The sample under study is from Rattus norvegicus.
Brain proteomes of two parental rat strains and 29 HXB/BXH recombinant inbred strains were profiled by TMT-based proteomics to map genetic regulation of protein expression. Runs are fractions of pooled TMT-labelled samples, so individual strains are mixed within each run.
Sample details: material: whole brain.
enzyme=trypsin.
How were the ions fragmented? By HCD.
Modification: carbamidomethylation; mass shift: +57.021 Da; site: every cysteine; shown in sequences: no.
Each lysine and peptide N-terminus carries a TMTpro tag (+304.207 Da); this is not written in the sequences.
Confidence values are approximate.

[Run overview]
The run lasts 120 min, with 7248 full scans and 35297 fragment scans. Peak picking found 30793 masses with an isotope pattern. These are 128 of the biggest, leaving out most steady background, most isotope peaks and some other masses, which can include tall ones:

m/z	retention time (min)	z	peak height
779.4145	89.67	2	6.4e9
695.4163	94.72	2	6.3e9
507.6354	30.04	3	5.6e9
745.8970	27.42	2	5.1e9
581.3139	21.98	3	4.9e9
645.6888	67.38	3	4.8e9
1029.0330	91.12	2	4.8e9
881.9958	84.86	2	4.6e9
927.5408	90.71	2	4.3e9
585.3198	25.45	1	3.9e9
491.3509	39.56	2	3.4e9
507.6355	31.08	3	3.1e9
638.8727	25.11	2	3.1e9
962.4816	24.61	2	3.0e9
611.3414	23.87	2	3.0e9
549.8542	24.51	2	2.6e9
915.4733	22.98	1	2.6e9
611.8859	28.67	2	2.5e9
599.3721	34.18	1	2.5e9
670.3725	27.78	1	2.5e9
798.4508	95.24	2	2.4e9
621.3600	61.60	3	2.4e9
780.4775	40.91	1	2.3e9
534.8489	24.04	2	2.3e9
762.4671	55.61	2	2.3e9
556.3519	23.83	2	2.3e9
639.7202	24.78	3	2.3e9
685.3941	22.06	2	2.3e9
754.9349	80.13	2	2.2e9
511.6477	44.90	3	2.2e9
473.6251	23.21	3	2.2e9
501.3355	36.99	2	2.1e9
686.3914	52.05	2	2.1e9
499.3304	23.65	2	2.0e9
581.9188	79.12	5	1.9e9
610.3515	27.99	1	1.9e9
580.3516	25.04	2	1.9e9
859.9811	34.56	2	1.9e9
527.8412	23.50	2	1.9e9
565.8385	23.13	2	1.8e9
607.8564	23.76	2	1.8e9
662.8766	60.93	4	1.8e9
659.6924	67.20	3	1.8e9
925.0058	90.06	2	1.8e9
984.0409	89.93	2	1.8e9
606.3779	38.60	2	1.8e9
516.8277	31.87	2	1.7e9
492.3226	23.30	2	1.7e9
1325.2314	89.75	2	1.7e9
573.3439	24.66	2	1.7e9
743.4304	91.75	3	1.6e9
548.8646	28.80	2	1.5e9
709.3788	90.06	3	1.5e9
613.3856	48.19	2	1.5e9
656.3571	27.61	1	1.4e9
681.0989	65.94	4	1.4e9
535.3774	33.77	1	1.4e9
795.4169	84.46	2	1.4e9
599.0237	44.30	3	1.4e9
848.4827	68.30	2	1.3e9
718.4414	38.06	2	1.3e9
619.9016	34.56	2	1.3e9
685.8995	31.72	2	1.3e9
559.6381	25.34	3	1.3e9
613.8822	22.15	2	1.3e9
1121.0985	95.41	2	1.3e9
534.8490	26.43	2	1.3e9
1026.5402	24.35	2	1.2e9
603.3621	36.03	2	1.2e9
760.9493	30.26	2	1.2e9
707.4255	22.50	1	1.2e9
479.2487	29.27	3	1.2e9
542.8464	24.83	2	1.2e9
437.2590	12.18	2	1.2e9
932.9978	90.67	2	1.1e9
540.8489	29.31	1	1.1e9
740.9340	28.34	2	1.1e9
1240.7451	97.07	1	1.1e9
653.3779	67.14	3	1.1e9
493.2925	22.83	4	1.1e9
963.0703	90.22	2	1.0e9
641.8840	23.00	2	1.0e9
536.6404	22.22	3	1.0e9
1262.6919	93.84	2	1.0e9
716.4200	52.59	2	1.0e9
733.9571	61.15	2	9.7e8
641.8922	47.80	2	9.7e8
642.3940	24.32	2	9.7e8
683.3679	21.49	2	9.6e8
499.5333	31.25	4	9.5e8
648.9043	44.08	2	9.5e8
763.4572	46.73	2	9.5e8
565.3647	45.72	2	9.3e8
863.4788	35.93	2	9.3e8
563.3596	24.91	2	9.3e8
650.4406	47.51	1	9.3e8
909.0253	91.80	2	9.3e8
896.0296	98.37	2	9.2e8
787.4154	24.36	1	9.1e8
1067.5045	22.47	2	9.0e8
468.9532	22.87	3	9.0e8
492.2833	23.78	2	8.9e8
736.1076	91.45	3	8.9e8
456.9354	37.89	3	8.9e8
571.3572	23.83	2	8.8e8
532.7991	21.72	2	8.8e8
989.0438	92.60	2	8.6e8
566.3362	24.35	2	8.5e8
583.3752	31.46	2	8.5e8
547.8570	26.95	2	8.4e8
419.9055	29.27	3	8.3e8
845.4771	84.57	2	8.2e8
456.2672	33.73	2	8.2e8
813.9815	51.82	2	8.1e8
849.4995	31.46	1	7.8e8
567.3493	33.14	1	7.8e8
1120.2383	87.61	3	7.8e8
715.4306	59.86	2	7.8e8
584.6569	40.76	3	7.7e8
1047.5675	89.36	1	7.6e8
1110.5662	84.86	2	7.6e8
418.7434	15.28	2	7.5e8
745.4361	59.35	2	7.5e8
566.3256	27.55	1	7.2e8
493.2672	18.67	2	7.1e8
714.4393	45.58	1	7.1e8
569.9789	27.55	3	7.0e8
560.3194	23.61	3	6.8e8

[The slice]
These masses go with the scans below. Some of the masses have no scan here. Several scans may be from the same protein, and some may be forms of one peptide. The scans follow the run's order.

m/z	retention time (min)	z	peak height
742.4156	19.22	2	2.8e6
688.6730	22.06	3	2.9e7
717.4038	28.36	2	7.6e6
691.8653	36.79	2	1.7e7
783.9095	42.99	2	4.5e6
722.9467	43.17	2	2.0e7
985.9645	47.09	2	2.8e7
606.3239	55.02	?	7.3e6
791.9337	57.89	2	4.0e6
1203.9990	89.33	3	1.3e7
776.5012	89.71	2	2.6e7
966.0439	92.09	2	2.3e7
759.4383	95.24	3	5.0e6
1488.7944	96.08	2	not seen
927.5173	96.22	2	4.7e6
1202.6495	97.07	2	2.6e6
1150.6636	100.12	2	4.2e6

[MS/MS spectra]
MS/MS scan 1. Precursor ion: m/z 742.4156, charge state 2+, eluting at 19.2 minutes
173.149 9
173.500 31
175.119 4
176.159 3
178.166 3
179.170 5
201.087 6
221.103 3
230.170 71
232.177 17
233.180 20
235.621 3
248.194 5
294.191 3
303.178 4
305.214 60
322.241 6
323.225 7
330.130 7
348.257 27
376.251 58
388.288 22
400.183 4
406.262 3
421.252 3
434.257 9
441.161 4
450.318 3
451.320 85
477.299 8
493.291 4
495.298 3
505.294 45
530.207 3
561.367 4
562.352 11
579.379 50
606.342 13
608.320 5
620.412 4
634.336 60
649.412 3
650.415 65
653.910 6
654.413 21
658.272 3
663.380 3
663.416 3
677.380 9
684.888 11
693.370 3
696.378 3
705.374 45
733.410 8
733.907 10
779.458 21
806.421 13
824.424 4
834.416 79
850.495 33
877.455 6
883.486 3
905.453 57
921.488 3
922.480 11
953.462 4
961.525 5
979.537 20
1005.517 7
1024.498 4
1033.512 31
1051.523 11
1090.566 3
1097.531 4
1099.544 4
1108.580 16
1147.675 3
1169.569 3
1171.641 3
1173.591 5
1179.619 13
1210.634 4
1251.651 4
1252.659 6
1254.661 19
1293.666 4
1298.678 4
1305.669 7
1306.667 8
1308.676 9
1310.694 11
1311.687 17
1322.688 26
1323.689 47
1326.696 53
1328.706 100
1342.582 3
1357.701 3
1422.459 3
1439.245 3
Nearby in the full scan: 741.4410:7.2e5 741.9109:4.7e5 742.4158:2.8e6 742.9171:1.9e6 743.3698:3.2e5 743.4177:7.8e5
Shortlist:
1. AEEAEAQK (high, 99%)
Protein: Plectin (Plec, P30427)
Assigned peaks: 451.32 (y1), 579.38 (y2), 650.42 (y3), 779.46 (y4), 850.50 (y5), 979.54 (y6), 1108.58 (y7), 376.25 (b1), 505.29 (b2), 634.34 (b3), 705.37 (b4), 834.42 (b5), 905.45 (b6), 1033.51 (b7), 561.37 (y2-H2O), 562.35 (y2-NH3), 961.53 (y6-H2O), 1090.57 (y7-H2O), 348.26 (a1), 477.30 (a2), 606.34 (a3), 677.38 (a4), 806.42 (a5), 877.46 (a6), 1005.52 (a7), 733.41 (prec-H2O^2+), 733.91 (prec-NH3^2+), 201.09 (int EA), 330.13 (int EEA), 400.18 (int AEAQ), 305.21 (tag ion)

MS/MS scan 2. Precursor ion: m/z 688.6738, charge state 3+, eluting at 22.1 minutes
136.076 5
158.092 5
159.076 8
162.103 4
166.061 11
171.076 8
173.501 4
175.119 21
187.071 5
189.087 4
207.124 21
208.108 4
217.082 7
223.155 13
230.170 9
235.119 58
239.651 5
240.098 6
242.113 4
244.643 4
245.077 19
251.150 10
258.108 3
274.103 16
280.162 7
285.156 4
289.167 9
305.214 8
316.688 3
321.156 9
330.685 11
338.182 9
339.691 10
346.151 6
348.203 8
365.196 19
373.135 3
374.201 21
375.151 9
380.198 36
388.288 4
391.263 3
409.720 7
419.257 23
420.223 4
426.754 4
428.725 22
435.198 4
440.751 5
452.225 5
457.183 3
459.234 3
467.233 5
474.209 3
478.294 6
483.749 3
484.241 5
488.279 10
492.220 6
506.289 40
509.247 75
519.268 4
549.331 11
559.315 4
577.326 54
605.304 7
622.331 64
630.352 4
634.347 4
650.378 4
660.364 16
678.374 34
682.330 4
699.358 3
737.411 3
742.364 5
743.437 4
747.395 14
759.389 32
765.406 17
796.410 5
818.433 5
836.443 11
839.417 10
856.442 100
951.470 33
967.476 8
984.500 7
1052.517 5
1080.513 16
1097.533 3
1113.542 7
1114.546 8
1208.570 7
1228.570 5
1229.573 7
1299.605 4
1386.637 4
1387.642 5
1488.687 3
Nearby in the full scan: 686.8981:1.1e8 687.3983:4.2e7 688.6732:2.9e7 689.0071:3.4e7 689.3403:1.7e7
Shortlist:
1. NSATSADEQPHIGNYR (high, 99%)
Protein: Serine/threonine-protein kinase MARK2 (Mark2, O08679)
Assigned peaks: 175.12 (y1), 338.18 (y2), 452.23 (y3), 509.25 (y4), 622.33 (y5), 759.39 (y6), 380.20 (y6^2+), 856.44 (y7), 428.73 (y7^2+), 984.50 (y8), 1113.54 (y9), 1228.57 (y10), 1299.61 (y11), 1386.64 (y12), 419.26 (b1), 506.29 (b2), 577.33 (b3), 678.37 (b4), 765.41 (b5), 836.44 (b6), 951.47 (b7), 1080.51 (b8), 1208.57 (b9), 158.09 (y1-NH3), 321.16 (y2-NH3), 435.20 (y3-NH3), 492.22 (y4-NH3), 605.30 (y5-NH3), 742.36 (y6-NH3), 839.42 (y7-NH3), 967.48 (y8-NH3), 484.24 (y8-NH3^2+), 488.28 (b2-H2O), 559.32 (b3-H2O), 660.36 (b4-H2O), 747.40 (b5-H2O), 818.43 (b6-H2O), 391.26 (a1), 478.29 (a2), 549.33 (a3), 650.38 (a4), 737.41 (a5), 1052.52 (a8), 159.08 (int SA), 171.08 (int TS-H2O), 187.07 (int AD), 189.09 (int TS), 207.12 (int PH-CO), 217.08 (int DE-CO), 223.16 (int HI-CO), 235.12 (int PH), 240.10 (int EQ-H2O), 245.08 (int DE), 251.15 (int HI), 258.11 (int EQ), 274.10 (int SAD), 285.16 (int IGN), 348.20 (int PHI), 373.14 (int DEQ), 375.15 (int TSAD), 519.27 (int PHIGN), 682.33 (int PHIGNY), 136.08 (Y immonium), 305.21 (tag ion), 1114.55 (y9 13C), 1229.57 (y10 13C), 1387.64 (y12 13C)

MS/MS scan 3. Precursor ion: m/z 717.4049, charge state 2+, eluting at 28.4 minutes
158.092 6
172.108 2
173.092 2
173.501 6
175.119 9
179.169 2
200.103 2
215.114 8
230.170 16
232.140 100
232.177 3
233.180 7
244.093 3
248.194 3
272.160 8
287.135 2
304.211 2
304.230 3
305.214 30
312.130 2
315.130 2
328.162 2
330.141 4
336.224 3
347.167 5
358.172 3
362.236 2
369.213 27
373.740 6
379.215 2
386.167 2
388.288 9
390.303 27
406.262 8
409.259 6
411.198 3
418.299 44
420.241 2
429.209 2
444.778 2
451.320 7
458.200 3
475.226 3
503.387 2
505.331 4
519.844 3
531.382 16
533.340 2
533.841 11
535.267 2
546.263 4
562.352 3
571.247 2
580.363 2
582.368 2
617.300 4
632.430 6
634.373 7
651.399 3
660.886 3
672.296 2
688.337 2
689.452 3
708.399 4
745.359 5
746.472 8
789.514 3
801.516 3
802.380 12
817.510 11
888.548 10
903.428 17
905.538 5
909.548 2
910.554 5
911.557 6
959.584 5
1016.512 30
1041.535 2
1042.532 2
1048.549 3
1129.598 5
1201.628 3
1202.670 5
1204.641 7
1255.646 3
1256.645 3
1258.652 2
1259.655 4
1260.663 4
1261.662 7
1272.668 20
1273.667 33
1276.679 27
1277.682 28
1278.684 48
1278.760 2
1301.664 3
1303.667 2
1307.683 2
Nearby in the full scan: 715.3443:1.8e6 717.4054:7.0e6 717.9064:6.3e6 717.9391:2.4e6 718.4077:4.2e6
Shortlist:
1. IITGGAAAQDGR (high, 99%)
Protein: Disks large homolog 1 (Dlg1, Q62696)
Assigned peaks: 175.12 (y1), 232.14 (y2), 347.17 (y3), 475.23 (y4), 546.26 (y5), 617.30 (y6), 688.34 (y7), 745.36 (y8), 802.38 (y9), 903.43 (y10), 1016.51 (y11), 418.30 (b1), 531.38 (b2), 632.43 (b3), 689.45 (b4), 746.47 (b5), 817.51 (b6), 888.55 (b7), 959.58 (b8), 1202.67 (b10), 158.09 (y1-NH3), 215.11 (y2-NH3), 330.14 (y3-NH3), 458.20 (y4-NH3), 390.30 (a1), 503.39 (a2), 789.51 (a6), 708.40 (prec-H2O^2+), 172.11 (int AQ-CO), 200.10 (int AQ), 244.09 (int QD), 272.16 (int ITG), 287.14 (int TGGA), 315.13 (int AQD), 386.17 (int AAQD), 305.21 (tag ion)

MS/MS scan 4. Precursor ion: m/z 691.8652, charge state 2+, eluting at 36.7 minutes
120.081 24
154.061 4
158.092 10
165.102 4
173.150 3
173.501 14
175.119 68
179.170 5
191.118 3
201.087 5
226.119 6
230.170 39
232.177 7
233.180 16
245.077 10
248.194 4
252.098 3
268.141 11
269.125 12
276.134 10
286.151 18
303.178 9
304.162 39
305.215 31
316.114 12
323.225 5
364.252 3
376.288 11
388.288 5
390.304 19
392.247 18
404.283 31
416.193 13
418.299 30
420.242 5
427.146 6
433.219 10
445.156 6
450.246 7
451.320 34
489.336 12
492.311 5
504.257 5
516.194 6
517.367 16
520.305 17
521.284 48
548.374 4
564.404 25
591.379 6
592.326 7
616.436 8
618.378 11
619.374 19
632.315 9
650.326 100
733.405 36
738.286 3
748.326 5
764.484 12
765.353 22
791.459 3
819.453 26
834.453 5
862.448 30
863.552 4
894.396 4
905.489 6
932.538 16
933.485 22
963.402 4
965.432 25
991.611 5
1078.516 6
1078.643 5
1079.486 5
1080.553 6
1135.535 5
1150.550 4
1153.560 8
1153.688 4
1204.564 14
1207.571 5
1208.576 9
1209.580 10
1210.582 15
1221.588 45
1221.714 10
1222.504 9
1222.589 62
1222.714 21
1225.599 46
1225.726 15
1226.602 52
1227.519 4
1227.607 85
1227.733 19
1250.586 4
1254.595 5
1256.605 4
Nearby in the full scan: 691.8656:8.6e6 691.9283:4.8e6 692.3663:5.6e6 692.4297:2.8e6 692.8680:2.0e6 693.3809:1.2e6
Shortlist:
1. LAEDEAFQR (high, 99%)
Protein: Plectin (Plec, P30427)
Assigned peaks: 175.12 (y1), 303.18 (y2), 450.25 (y3), 521.28 (y4), 650.33 (y5), 765.35 (y6), 894.40 (y7), 965.43 (y8), 418.30 (b1), 489.34 (b2), 618.38 (b3), 733.41 (b4), 862.45 (b5), 933.49 (b6), 1080.55 (b7), 158.09 (y1-NH3), 286.15 (y2-NH3), 433.22 (y3-NH3), 504.26 (y4-NH3), 632.32 (y5-H2O), 748.33 (y6-NH3), 390.30 (a1), 834.45 (a5), 905.49 (a6), 316.11 (int AED), 445.16 (int AEDE), 120.08 (F immonium), 305.22 (tag ion)

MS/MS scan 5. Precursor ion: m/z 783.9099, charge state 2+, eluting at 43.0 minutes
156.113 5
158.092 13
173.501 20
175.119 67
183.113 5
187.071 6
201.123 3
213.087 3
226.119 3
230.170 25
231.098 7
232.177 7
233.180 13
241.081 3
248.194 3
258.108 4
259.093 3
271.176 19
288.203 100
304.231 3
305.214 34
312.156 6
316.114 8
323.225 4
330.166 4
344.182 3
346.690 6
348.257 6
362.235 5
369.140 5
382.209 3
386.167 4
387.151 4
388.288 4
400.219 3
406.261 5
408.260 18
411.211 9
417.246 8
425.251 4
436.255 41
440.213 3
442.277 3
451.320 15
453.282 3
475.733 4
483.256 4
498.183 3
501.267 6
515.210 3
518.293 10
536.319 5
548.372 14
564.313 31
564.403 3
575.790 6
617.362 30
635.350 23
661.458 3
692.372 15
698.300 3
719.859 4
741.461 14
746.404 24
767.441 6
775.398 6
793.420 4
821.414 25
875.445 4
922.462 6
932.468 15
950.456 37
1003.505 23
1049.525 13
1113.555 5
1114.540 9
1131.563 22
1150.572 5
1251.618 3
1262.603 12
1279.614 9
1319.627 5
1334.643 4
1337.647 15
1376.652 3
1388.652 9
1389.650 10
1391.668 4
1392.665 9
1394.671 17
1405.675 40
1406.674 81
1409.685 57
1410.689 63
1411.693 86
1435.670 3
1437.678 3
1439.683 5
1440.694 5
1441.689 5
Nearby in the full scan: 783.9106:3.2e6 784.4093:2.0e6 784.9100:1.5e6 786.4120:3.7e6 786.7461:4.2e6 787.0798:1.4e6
Shortlist:
1. MQAGEEVTELR (high, 99%)
Protein: RNA binding motif protein 26 (Rbm26, D3ZRC3)
Assigned peaks: 175.12 (y1), 288.20 (y2), 417.25 (y3), 518.29 (y4), 617.36 (y5), 746.40 (y6), 875.45 (y7), 932.47 (y8), 1003.51 (y9), 1131.56 (y10), 436.26 (b1), 564.31 (b2), 635.35 (b3), 692.37 (b4), 821.41 (b5), 950.46 (b6), 1049.53 (b7), 1150.57 (b8), 1279.61 (b9), 158.09 (y1-NH3), 271.18 (y2-NH3), 400.22 (y3-NH3), 501.27 (y4-NH3), 1113.56 (y10-H2O), 1114.54 (y10-NH3), 408.26 (a1), 536.32 (a2), 793.42 (a5), 922.46 (a6), 1251.62 (a9), 775.40 (prec-NH3^2+), 183.11 (int VT-H2O), 187.07 (int GE), 201.12 (int VT), 213.09 (int TE-H2O), 231.10 (int TE), 241.08 (int EE-H2O), 258.11 (int AGE), 259.09 (int EE), 312.16 (int EVT-H2O), 316.11 (int GEE), 330.17 (int EVT), 344.18 (int TEL), 386.17 (int QAGE), 387.15 (int AGEE), 305.21 (tag ion)

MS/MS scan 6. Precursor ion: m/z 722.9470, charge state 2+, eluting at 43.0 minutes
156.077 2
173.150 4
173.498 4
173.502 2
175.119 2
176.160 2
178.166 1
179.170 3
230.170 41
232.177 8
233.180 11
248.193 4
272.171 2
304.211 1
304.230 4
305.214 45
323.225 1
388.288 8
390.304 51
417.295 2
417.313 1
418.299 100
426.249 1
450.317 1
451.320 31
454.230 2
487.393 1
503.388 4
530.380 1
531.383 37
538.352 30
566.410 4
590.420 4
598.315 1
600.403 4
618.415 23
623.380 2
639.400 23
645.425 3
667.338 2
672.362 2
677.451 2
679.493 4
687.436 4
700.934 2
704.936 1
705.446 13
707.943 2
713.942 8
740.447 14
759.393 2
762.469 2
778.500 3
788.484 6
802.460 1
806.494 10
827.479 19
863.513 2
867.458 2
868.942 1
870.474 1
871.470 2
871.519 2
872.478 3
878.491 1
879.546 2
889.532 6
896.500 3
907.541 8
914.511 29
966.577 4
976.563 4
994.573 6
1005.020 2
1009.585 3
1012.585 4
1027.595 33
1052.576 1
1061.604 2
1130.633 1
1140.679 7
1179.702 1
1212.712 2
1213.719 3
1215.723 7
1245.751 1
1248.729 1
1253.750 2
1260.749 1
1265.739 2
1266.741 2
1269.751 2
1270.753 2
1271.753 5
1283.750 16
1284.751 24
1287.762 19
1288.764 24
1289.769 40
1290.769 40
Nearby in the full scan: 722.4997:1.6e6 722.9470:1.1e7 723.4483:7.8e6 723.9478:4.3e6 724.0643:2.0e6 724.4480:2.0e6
Shortlist:
1. ILSSTTSK (high, 99%)
Protein: Alpha-internexin (Ina, P23565)
Assigned peaks: 451.32 (y1), 538.35 (y2), 639.40 (y3), 740.45 (y4), 827.48 (y5), 914.51 (y6), 1027.60 (y7), 418.30 (b1), 531.38 (b2), 618.42 (b3), 705.45 (b4), 806.49 (b5), 907.54 (b6), 994.57 (b7), 896.50 (y6-H2O), 1009.59 (y7-H2O), 600.40 (b3-H2O), 687.44 (b4-H2O), 788.48 (b5-H2O), 889.53 (b6-H2O), 976.56 (b7-H2O), 390.30 (a1), 503.39 (a2), 590.42 (a3), 677.45 (a4), 778.50 (a5), 879.55 (a6), 966.58 (a7), 713.94 (prec-H2O^2+), 305.21 (tag ion)

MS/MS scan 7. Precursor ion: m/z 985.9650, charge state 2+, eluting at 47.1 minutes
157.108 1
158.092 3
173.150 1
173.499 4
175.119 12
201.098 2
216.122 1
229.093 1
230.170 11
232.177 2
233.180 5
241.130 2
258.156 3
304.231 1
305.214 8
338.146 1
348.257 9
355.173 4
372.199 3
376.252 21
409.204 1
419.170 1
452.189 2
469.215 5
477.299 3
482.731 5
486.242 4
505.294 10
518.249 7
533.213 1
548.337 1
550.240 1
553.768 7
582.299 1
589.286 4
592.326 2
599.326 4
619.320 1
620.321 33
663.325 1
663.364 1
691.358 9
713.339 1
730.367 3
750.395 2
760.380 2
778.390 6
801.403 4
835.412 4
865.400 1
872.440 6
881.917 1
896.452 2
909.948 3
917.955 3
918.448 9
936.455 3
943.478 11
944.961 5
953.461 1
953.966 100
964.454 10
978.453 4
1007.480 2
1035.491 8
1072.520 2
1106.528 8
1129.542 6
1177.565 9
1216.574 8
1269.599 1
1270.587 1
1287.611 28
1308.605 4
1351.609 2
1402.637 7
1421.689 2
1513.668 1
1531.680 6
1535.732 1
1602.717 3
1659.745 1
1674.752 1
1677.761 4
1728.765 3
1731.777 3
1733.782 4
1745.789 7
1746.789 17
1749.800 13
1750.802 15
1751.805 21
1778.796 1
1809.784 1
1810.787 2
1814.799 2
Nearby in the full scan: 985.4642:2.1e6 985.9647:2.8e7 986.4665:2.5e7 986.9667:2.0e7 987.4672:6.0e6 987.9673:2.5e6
Shortlist:
1. AEDASGEAAAMLNNM(ox)R (high, 99%)
Protein: Solute carrier family 12 member 5 (Slc12a5, Q63633)
Assigned peaks: 175.12 (y1), 550.24 (y4), 663.33 (y5), 865.40 (y7), 1007.48 (y9), 1351.61 (y13), 376.25 (b1), 505.29 (b2), 620.32 (b3), 691.36 (b4), 778.39 (b5), 835.41 (b6), 964.45 (b7), 1035.49 (b8), 1106.53 (b9), 1177.57 (b10), 1308.61 (b11), 1421.69 (b12), 1535.73 (b13), 157.11 (y1-H2O), 158.09 (y1-NH3), 258.16 (y2-CH4SO), 372.20 (y3-CH4SO), 419.17 (y3-NH3), 486.24 (y4-CH4SO), 533.21 (y4-NH3), 599.33 (y5-CH4SO), 730.37 (y6-CH4SO), 801.40 (y7-CH4SO), 872.44 (y8-CH4SO), 943.48 (y9-CH4SO), 1072.52 (y10-CH4SO), 1129.54 (y11-CH4SO), 1216.57 (y12-CH4SO), 1287.61 (y13-CH4SO), 1402.64 (y14-CH4SO), 1531.68 (y15-CH4SO), 760.38 (b5-H2O), 1778.80 (b15-H2O), 348.26 (a1), 477.30 (a2), 592.33 (a3), 663.36 (a4), 750.40 (a5), 936.46 (a7), 953.97 (prec-CH4SO^2+), 305.21 (tag ion)

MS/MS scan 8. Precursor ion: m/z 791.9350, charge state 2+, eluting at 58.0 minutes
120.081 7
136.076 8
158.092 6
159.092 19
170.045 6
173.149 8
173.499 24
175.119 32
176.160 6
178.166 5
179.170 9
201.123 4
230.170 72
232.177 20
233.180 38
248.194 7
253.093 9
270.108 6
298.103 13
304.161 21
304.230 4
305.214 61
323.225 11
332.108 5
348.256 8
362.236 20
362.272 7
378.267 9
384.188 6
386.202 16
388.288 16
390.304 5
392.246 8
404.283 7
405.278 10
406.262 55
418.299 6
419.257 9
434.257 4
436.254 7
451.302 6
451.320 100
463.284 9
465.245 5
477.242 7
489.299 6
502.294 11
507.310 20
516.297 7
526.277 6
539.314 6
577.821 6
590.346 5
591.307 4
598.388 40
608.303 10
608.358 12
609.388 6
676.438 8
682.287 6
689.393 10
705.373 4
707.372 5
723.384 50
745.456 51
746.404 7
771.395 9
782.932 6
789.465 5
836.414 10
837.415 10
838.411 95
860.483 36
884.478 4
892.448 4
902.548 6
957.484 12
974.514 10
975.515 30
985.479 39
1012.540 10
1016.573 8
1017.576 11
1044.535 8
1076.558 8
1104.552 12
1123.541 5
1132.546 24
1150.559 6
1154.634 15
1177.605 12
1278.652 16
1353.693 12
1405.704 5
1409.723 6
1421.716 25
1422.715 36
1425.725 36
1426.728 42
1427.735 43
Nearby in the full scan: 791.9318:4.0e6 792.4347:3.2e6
Shortlist:
1. TTTDDFFK (high, 99%)
Protein: RCR-type E3 ubiquitin transferase (Mycbp2, A0A8I6A2N3)
Assigned peaks: 451.32 (y1), 598.39 (y2), 745.46 (y3), 860.48 (y4), 975.52 (y5), 1076.56 (y6), 1177.61 (y7), 406.26 (b1), 507.31 (b2), 608.36 (b3), 723.38 (b4), 838.41 (b5), 985.48 (b6), 1132.55 (b7), 489.30 (b2-H2O), 590.35 (b3-H2O), 705.37 (b4-H2O), 378.27 (a1), 957.48 (a6), 1104.55 (a7), 782.93 (prec-H2O^2+), 332.11 (int TDD), 120.08 (F immonium), 305.21 (tag ion)

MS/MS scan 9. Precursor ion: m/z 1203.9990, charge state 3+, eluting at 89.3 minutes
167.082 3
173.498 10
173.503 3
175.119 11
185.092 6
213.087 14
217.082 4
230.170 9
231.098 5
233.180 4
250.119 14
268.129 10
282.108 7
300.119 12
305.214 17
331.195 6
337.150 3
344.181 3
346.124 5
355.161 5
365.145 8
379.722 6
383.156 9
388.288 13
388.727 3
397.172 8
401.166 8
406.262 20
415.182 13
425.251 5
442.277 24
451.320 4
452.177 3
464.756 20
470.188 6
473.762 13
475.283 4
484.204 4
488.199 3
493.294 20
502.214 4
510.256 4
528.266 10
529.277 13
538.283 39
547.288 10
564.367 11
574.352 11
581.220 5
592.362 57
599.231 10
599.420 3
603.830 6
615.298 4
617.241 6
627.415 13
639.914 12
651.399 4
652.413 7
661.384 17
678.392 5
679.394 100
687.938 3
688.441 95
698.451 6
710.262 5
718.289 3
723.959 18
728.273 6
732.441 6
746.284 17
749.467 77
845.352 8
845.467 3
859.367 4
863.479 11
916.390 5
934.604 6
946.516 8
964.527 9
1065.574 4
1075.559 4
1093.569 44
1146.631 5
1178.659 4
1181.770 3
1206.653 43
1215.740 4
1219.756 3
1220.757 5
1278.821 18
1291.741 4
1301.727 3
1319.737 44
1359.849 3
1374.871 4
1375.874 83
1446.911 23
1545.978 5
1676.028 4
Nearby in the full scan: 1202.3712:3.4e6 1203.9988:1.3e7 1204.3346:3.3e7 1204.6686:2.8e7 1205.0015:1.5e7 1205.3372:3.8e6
Shortlist:
1. TSVSPSTELLPDSTSEEVAPPKPPLPGIR (high, 99%)
Protein: CRK SH3-binding GNRP (Rapgef1, F1M8L9)
Assigned peaks: 175.12 (y1), 442.28 (y4), 652.41 (y6), 749.47 (y7), 1181.77 (y8), 1278.82 (y9), 639.91 (y9^2+), 1375.87 (y10), 688.44 (y10^2+), 1446.91 (y11), 723.96 (y11^2+), 1545.98 (y12), 406.26 (b1), 493.29 (b2), 592.36 (b3), 679.39 (b4), 863.48 (b6), 964.53 (b7), 1093.57 (b8), 1206.65 (b9), 1319.74 (b10), 425.25 (y4-NH3), 732.44 (y7-NH3), 475.28 (b2-H2O), 574.35 (b3-H2O), 661.38 (b4-H2O), 845.47 (b6-H2O), 946.52 (b7-H2O), 1075.56 (b8-H2O), 1301.73 (b10-H2O), 564.37 (a3), 651.40 (a4), 1065.57 (a8), 1178.66 (a9), 1291.74 (a10), 167.08 (int SP-H2O), 185.09 (int SP), 213.09 (int PD), 217.08 (int SE), 231.10 (int TE), 282.11 (int PDS-H2O), 300.12 (int PDS), 344.18 (int TEL), 346.12 (int SEE), 401.17 (int PDST), 415.18 (int PSTE), 488.20 (int PDSTS), 528.27 (int PSTEL), 617.24 (int PDSTSE), 627.42 (int PPK), 698.45 (int APPK), 934.60 (int PPKPPL), 305.21 (tag ion)

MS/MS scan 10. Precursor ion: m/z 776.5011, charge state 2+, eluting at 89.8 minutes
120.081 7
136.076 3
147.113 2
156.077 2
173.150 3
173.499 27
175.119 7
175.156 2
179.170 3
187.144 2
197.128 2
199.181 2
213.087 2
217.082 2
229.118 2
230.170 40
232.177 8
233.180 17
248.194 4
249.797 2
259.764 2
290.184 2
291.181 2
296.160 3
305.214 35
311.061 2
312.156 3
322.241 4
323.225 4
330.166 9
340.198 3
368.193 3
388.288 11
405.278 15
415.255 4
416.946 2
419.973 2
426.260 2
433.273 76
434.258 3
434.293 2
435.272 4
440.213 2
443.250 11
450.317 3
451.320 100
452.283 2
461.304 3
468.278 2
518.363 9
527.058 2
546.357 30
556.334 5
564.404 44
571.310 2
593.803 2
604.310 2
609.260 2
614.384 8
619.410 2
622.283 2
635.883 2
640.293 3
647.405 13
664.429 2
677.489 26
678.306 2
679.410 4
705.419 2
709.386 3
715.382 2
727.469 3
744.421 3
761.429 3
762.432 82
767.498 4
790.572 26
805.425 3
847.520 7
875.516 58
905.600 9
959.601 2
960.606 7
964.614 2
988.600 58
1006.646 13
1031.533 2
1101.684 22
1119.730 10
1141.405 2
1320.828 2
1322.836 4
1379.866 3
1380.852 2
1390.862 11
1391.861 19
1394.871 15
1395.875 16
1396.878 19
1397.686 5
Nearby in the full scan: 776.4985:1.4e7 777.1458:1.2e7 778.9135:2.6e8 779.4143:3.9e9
Shortlist:
1. QISEIIIK (fairly high, 85%)
2. QISELLLK (very low, 15%)
Protein: RCR-type E3 ubiquitin transferase (Mycbp2, A0A8I6A2N3)
Assigned peaks, taking the likeliest candidate: 451.32 (y1), 564.40 (y2), 677.49 (y3), 790.57 (y4), 1006.65 (y6), 1119.73 (y7), 433.27 (b1), 546.36 (b2), 762.43 (b4), 875.52 (b5), 988.60 (b6), 1101.68 (b7), 434.29 (y1-NH3), 744.42 (b4-H2O), 405.28 (a1), 518.36 (a2), 847.52 (a5), 960.61 (a6), 767.50 (prec-H2O^2+), 217.08 (int SE), 312.16 (int ISE-H2O), 330.17 (int ISE), 443.25 (int ISEI), 305.21 (tag ion)

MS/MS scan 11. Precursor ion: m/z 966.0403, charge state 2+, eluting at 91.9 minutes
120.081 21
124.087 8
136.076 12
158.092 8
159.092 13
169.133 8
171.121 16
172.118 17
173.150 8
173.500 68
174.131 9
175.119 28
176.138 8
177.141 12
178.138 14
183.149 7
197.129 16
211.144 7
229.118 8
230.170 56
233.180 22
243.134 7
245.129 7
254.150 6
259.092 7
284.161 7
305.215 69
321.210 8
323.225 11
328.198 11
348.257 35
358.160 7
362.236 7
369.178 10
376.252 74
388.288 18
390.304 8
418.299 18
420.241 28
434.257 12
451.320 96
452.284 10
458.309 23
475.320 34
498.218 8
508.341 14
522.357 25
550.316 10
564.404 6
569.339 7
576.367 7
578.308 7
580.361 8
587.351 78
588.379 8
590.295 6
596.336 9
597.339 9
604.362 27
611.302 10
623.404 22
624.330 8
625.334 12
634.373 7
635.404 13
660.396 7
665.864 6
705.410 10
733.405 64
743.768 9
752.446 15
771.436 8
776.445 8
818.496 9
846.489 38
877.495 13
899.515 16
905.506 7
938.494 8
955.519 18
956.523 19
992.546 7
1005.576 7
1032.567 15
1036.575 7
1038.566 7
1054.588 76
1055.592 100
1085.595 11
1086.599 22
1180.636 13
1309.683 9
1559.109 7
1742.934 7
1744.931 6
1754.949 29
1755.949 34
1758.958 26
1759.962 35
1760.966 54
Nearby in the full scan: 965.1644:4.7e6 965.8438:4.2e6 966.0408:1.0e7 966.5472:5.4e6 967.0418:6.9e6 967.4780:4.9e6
Shortlist:
1. AVEEIWFETAK (high, 99%)
Protein: Hydroxylysine kinase (Hykk, A6J4N2)
Assigned peaks: 451.32 (y1), 522.36 (y2), 623.40 (y3), 752.45 (y4), 899.52 (y5), 1085.60 (y6), 376.25 (b1), 475.32 (b2), 604.36 (b3), 733.41 (b4), 846.49 (b5), 1032.57 (b6), 348.26 (a1), 576.37 (a3), 705.41 (a4), 818.50 (a5), 358.16 (int VEE), 120.08 (F immonium), 159.09 (W immonium), 305.22 (tag ion)

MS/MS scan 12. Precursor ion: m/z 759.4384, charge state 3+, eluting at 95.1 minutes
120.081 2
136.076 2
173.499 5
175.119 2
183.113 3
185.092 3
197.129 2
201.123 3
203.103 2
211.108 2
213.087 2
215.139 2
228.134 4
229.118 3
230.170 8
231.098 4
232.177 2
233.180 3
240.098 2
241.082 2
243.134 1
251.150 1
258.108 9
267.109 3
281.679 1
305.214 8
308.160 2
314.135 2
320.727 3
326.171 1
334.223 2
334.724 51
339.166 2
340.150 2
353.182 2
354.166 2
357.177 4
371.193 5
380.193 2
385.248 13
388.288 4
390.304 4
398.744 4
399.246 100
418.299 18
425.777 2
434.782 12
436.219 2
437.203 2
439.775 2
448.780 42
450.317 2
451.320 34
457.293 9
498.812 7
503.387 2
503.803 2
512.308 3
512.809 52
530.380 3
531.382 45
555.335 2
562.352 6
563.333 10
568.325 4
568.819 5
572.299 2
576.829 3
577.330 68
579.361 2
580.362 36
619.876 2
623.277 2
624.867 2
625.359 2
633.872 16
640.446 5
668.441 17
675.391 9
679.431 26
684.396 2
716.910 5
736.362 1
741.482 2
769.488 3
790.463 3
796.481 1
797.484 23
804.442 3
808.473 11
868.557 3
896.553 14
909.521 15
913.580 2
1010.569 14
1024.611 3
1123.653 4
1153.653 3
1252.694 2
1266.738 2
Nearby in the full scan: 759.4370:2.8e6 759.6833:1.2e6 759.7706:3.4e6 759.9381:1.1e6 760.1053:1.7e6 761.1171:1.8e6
Shortlist:
1. LLHEVQELTTEVEK (high, 99%)
Protein: Dynactin subunit 2 (Dctn2, Q6AYH5)
Assigned peaks: 451.32 (y1), 580.36 (y2), 679.43 (y3), 808.47 (y4), 909.52 (y5), 1010.57 (y6), 1123.65 (y7), 1252.69 (y8), 418.30 (b1), 531.38 (b2), 668.44 (b3), 334.72 (b3^2+), 797.48 (b4), 399.25 (b4^2+), 896.55 (b5), 448.78 (b5^2+), 1024.61 (b6), 512.81 (b6^2+), 1153.65 (b7), 577.33 (b7^2+), 1266.74 (b8), 633.87 (b8^2+), 684.40 (b9^2+), 562.35 (y2-H2O), 563.33 (y2-NH3), 281.68 (y2-H2O^2+), 790.46 (y4-H2O), 439.78 (b5-H2O^2+), 503.80 (b6-H2O^2+), 568.33 (b7-H2O^2+), 568.82 (b7-NH3^2+), 624.87 (b8-H2O^2+), 625.36 (b8-NH3^2+), 675.39 (b9-H2O^2+), 390.30 (a1), 503.39 (a2), 640.45 (a3), 769.49 (a4), 868.56 (a5), 185.09 (int TT-H2O), 197.13 (int LT-H2O), 201.12 (int EV-CO), 203.10 (int TT), 211.11 (int EV-H2O), 213.09 (int TE-H2O), 215.14 (int LT), 228.13 (int VQ), 229.12 (int EV), 231.10 (int TE), 240.10 (int QE-H2O), 243.13 (int EL), 251.15 (int LH), 258.11 (int QE), 267.11 (int HE), 339.17 (int EVQ-H2O), 353.18 (int QEL-H2O), 357.18 (int EVQ), 371.19 (int QEL), 380.19 (int LHE), 305.21 (tag ion)

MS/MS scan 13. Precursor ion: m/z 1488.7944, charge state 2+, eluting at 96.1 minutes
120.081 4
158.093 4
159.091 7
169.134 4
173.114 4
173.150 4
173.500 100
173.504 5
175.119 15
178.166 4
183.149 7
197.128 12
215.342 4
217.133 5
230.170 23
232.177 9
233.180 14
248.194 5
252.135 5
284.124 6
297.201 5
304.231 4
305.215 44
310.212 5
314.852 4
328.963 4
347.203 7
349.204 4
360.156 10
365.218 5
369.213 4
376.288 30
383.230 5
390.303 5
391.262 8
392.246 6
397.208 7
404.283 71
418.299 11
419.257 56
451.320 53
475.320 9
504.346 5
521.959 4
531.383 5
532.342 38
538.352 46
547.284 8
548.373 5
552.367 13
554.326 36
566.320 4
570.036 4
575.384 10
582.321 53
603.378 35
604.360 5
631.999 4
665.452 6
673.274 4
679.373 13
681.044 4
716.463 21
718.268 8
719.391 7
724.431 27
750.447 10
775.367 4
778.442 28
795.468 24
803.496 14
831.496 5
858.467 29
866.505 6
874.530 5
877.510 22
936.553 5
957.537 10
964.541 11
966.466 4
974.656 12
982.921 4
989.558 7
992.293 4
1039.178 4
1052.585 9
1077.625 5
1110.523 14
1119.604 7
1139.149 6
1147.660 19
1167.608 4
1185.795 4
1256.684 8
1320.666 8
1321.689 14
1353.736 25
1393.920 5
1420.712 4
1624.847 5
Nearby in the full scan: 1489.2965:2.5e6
Shortlist:
1. VQALSADEGTSFLPGELVPTLAETAR (high, 99%)
Protein: exo-alpha-sialidase (Neu4, A0ABK0LTJ9)
Assigned peaks: 175.12 (y1), 347.20 (y3), 547.28 (y5), 858.47 (y8), 957.54 (y9), 1256.68 (y12), 1353.74 (y13), 404.28 (b1), 532.34 (b2), 603.38 (b3), 716.46 (b4), 803.50 (b5), 874.53 (b6), 989.56 (b7), 158.09 (y1-NH3), 376.29 (a1), 504.35 (a2), 575.38 (a3), 284.12 (int PGE), 310.21 (int LVP), 383.23 (int PTLA), 397.21 (int LPGE), 120.08 (F immonium), 305.22 (tag ion)

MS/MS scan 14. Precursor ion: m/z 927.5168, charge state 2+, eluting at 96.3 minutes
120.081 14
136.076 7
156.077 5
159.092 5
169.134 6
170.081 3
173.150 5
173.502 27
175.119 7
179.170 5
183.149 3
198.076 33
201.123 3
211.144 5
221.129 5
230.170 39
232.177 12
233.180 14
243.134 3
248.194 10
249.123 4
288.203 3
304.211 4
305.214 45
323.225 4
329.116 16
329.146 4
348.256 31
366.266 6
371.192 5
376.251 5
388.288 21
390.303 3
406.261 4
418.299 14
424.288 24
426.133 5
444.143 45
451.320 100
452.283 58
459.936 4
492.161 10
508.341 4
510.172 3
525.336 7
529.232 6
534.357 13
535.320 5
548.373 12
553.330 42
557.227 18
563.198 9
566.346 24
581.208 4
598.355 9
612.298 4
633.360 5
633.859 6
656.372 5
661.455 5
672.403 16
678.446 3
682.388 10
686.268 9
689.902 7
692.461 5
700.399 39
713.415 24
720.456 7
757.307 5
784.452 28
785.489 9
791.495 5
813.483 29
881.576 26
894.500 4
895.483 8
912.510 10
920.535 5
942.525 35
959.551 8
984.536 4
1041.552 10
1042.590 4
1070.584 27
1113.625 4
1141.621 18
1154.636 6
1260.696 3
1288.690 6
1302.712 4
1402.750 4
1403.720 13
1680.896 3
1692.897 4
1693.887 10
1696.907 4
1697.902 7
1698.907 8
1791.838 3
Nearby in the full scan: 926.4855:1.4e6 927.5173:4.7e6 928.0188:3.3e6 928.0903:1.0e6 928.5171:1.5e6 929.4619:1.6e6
Shortlist:
1. FTFLEQAFDK (high, 99%)
Protein: Potassium channel tetramerisation domain containing 12b (Kctd12b, A0A8I6A7D3)
Assigned peaks: 451.32 (y1), 566.35 (y2), 713.42 (y3), 784.45 (y4), 912.51 (y5), 1041.55 (y6), 1154.64 (y7), 1402.75 (y9), 452.28 (b1), 553.33 (b2), 700.40 (b3), 813.48 (b4), 942.53 (b5), 1070.58 (b6), 1141.62 (b7), 1288.69 (b8), 1403.72 (b9), 894.50 (y5-H2O), 895.48 (y5-NH3), 535.32 (b2-H2O), 682.39 (b3-H2O), 424.29 (a1), 525.34 (a2), 672.40 (a3), 785.49 (a4), 1042.59 (a6), 1113.63 (a7), 1260.70 (a8), 221.13 (int TF-CO), 243.13 (int LE), 249.12 (int TF), 329.15 (int EQA), 371.19 (int LEQ), 120.08 (F immonium), 305.21 (tag ion)

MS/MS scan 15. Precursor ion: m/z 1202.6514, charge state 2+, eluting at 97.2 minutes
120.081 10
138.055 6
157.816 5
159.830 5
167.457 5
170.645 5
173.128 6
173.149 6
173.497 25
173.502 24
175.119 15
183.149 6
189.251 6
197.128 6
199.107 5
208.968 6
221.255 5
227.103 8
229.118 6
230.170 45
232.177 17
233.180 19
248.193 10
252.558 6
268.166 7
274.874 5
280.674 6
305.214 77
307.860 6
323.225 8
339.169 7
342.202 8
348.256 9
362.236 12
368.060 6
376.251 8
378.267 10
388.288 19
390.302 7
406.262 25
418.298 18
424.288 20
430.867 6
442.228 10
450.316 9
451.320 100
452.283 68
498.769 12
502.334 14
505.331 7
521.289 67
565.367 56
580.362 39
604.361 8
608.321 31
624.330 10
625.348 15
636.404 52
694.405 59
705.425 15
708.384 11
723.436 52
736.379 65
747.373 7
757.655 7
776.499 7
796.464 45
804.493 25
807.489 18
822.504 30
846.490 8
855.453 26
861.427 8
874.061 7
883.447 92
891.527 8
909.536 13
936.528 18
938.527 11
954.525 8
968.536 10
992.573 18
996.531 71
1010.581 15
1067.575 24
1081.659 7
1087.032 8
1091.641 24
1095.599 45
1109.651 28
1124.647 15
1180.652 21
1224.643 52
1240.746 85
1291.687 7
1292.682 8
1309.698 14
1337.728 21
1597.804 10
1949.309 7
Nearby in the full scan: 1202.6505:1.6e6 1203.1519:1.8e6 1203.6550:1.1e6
Shortlist:
1. TDSQFLVEIMEINEK (high, 99%)
Protein: HscB mitochondrial iron-sulfur cluster co-chaperone (Hscb, A0A8I6A2K9)
Assigned peaks: 451.32 (y1), 580.36 (y2), 694.41 (y3), 807.49 (y4), 936.53 (y5), 1067.58 (y6), 1180.65 (y7), 1309.70 (y8), 406.26 (b1), 521.29 (b2), 608.32 (b3), 736.38 (b4), 883.45 (b5), 996.53 (b6), 1095.60 (b7), 1224.64 (b8), 1337.73 (b9), 1597.80 (b11), 1291.69 (y8-H2O), 1292.68 (y8-NH3), 378.27 (a1), 708.38 (a4), 855.45 (a5), 968.54 (a6), 342.20 (int LVE), 120.08 (F immonium), 305.21 (tag ion)

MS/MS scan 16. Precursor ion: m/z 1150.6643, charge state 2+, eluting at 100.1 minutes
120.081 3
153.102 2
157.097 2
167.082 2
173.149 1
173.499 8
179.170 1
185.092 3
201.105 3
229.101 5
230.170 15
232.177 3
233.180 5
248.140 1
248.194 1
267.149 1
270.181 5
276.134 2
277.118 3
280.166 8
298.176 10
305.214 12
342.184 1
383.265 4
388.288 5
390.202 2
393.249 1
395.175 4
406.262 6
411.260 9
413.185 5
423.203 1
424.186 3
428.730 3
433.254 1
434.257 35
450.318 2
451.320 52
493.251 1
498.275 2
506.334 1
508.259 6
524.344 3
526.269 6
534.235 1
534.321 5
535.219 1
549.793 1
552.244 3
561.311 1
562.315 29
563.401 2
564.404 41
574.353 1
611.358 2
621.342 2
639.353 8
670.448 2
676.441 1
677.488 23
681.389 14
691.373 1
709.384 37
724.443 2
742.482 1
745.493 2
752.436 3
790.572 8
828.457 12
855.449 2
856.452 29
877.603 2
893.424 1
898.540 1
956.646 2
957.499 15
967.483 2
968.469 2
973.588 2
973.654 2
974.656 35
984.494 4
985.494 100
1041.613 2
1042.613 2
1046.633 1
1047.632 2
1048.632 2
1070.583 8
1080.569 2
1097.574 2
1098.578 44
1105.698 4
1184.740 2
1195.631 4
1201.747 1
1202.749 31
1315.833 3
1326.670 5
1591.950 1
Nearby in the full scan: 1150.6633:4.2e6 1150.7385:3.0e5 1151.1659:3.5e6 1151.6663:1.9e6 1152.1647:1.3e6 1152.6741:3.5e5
Shortlist:
1. EQFFEIPMPSIILK (high, 99%)
Protein: Lysophospholipase D GDPD1 (Gdpd1, Q0VGK4)
Assigned peaks: 451.32 (y1), 564.40 (y2), 677.49 (y3), 790.57 (y4), 877.60 (y5), 974.66 (y6), 1105.70 (y7), 1202.75 (y8), 1315.83 (y9), 1591.95 (y11), 434.26 (b1), 562.32 (b2), 709.38 (b3), 856.45 (b4), 985.49 (b5), 1098.58 (b6), 1195.63 (b7), 1326.67 (b8), 956.65 (y6-H2O), 1184.74 (y8-H2O), 691.37 (b3-H2O), 967.48 (b5-H2O), 968.47 (b5-NH3), 1080.57 (b6-H2O), 406.26 (a1), 534.32 (a2), 681.39 (a3), 828.46 (a4), 957.50 (a5), 1070.58 (a6), 157.10 (int PS-CO), 167.08 (int PS-H2O), 185.09 (int PS), 201.11 (int PM-CO), 229.10 (int PM), 248.14 (int QF-CO), 276.13 (int QF), 277.12 (int FE), 280.17 (int PSI-H2O), 298.18 (int PSI), 342.18 (int IPM), 390.20 (int FEI), 411.26 (int PSII), 413.19 (int PMPS), 423.20 (int QFF), 424.19 (int FFE), 524.34 (int PSIIL), 526.27 (int PMPSI), 552.24 (int QFFE), 639.35 (int PMPSII), 120.08 (F immonium), 305.21 (tag ion)

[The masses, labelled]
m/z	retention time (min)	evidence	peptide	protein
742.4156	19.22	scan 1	AEEAEAQK	Plec
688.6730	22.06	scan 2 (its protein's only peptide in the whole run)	NSATSADEQPHIGNYR	Mark2 (rests on one peptide)
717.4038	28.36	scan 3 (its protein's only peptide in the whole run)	IITGGAAAQDGR	Dlg1 (rests on one peptide)
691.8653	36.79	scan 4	LAEDEAFQR	Plec
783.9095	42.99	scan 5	MQAGEEVTELR	Rbm26
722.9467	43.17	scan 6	ILSSTTSK	Ina
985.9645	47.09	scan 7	AEDASGEAAAMLNNM(ox)R	Slc12a5
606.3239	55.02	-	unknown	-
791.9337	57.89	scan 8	TTTDDFFK	Mycbp2
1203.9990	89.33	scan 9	TSVSPSTELLPDSTSEEVAPPKPPLPGIR	Rapgef1
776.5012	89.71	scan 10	QISEIIIK	Mycbp2
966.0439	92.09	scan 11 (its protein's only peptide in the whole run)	AVEEIWFETAK	Hykk (rests on one peptide)
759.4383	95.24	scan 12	LLHEVQELTTEVEK	Dctn2
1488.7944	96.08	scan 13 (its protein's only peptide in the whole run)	VQALSADEGTSFLPGELVPTLAETAR	Neu4 (rests on one peptide)
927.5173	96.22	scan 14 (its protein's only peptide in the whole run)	FTFLEQAFDK	Kctd12b (rests on one peptide)
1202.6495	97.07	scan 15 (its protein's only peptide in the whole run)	TDSQFLVEIMEINEK	Hscb (rests on one peptide)
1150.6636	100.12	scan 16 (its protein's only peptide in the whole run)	EQFFEIPMPSIILK	Gdpd1 (rests on one peptide)

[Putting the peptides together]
- Scans 1 and 4: 2 peptides of Plectin (Plec, P30427). These scans cover residues 1622-1629 and 2009-2017 of its 4687 residues.
- Scans 8 and 10: 2 peptides of RCR-type E3 ubiquitin transferase (Mycbp2, A0A8I6A2N3). These scans cover residues 2696-2703 and 4357-4364 of its 4865 residues.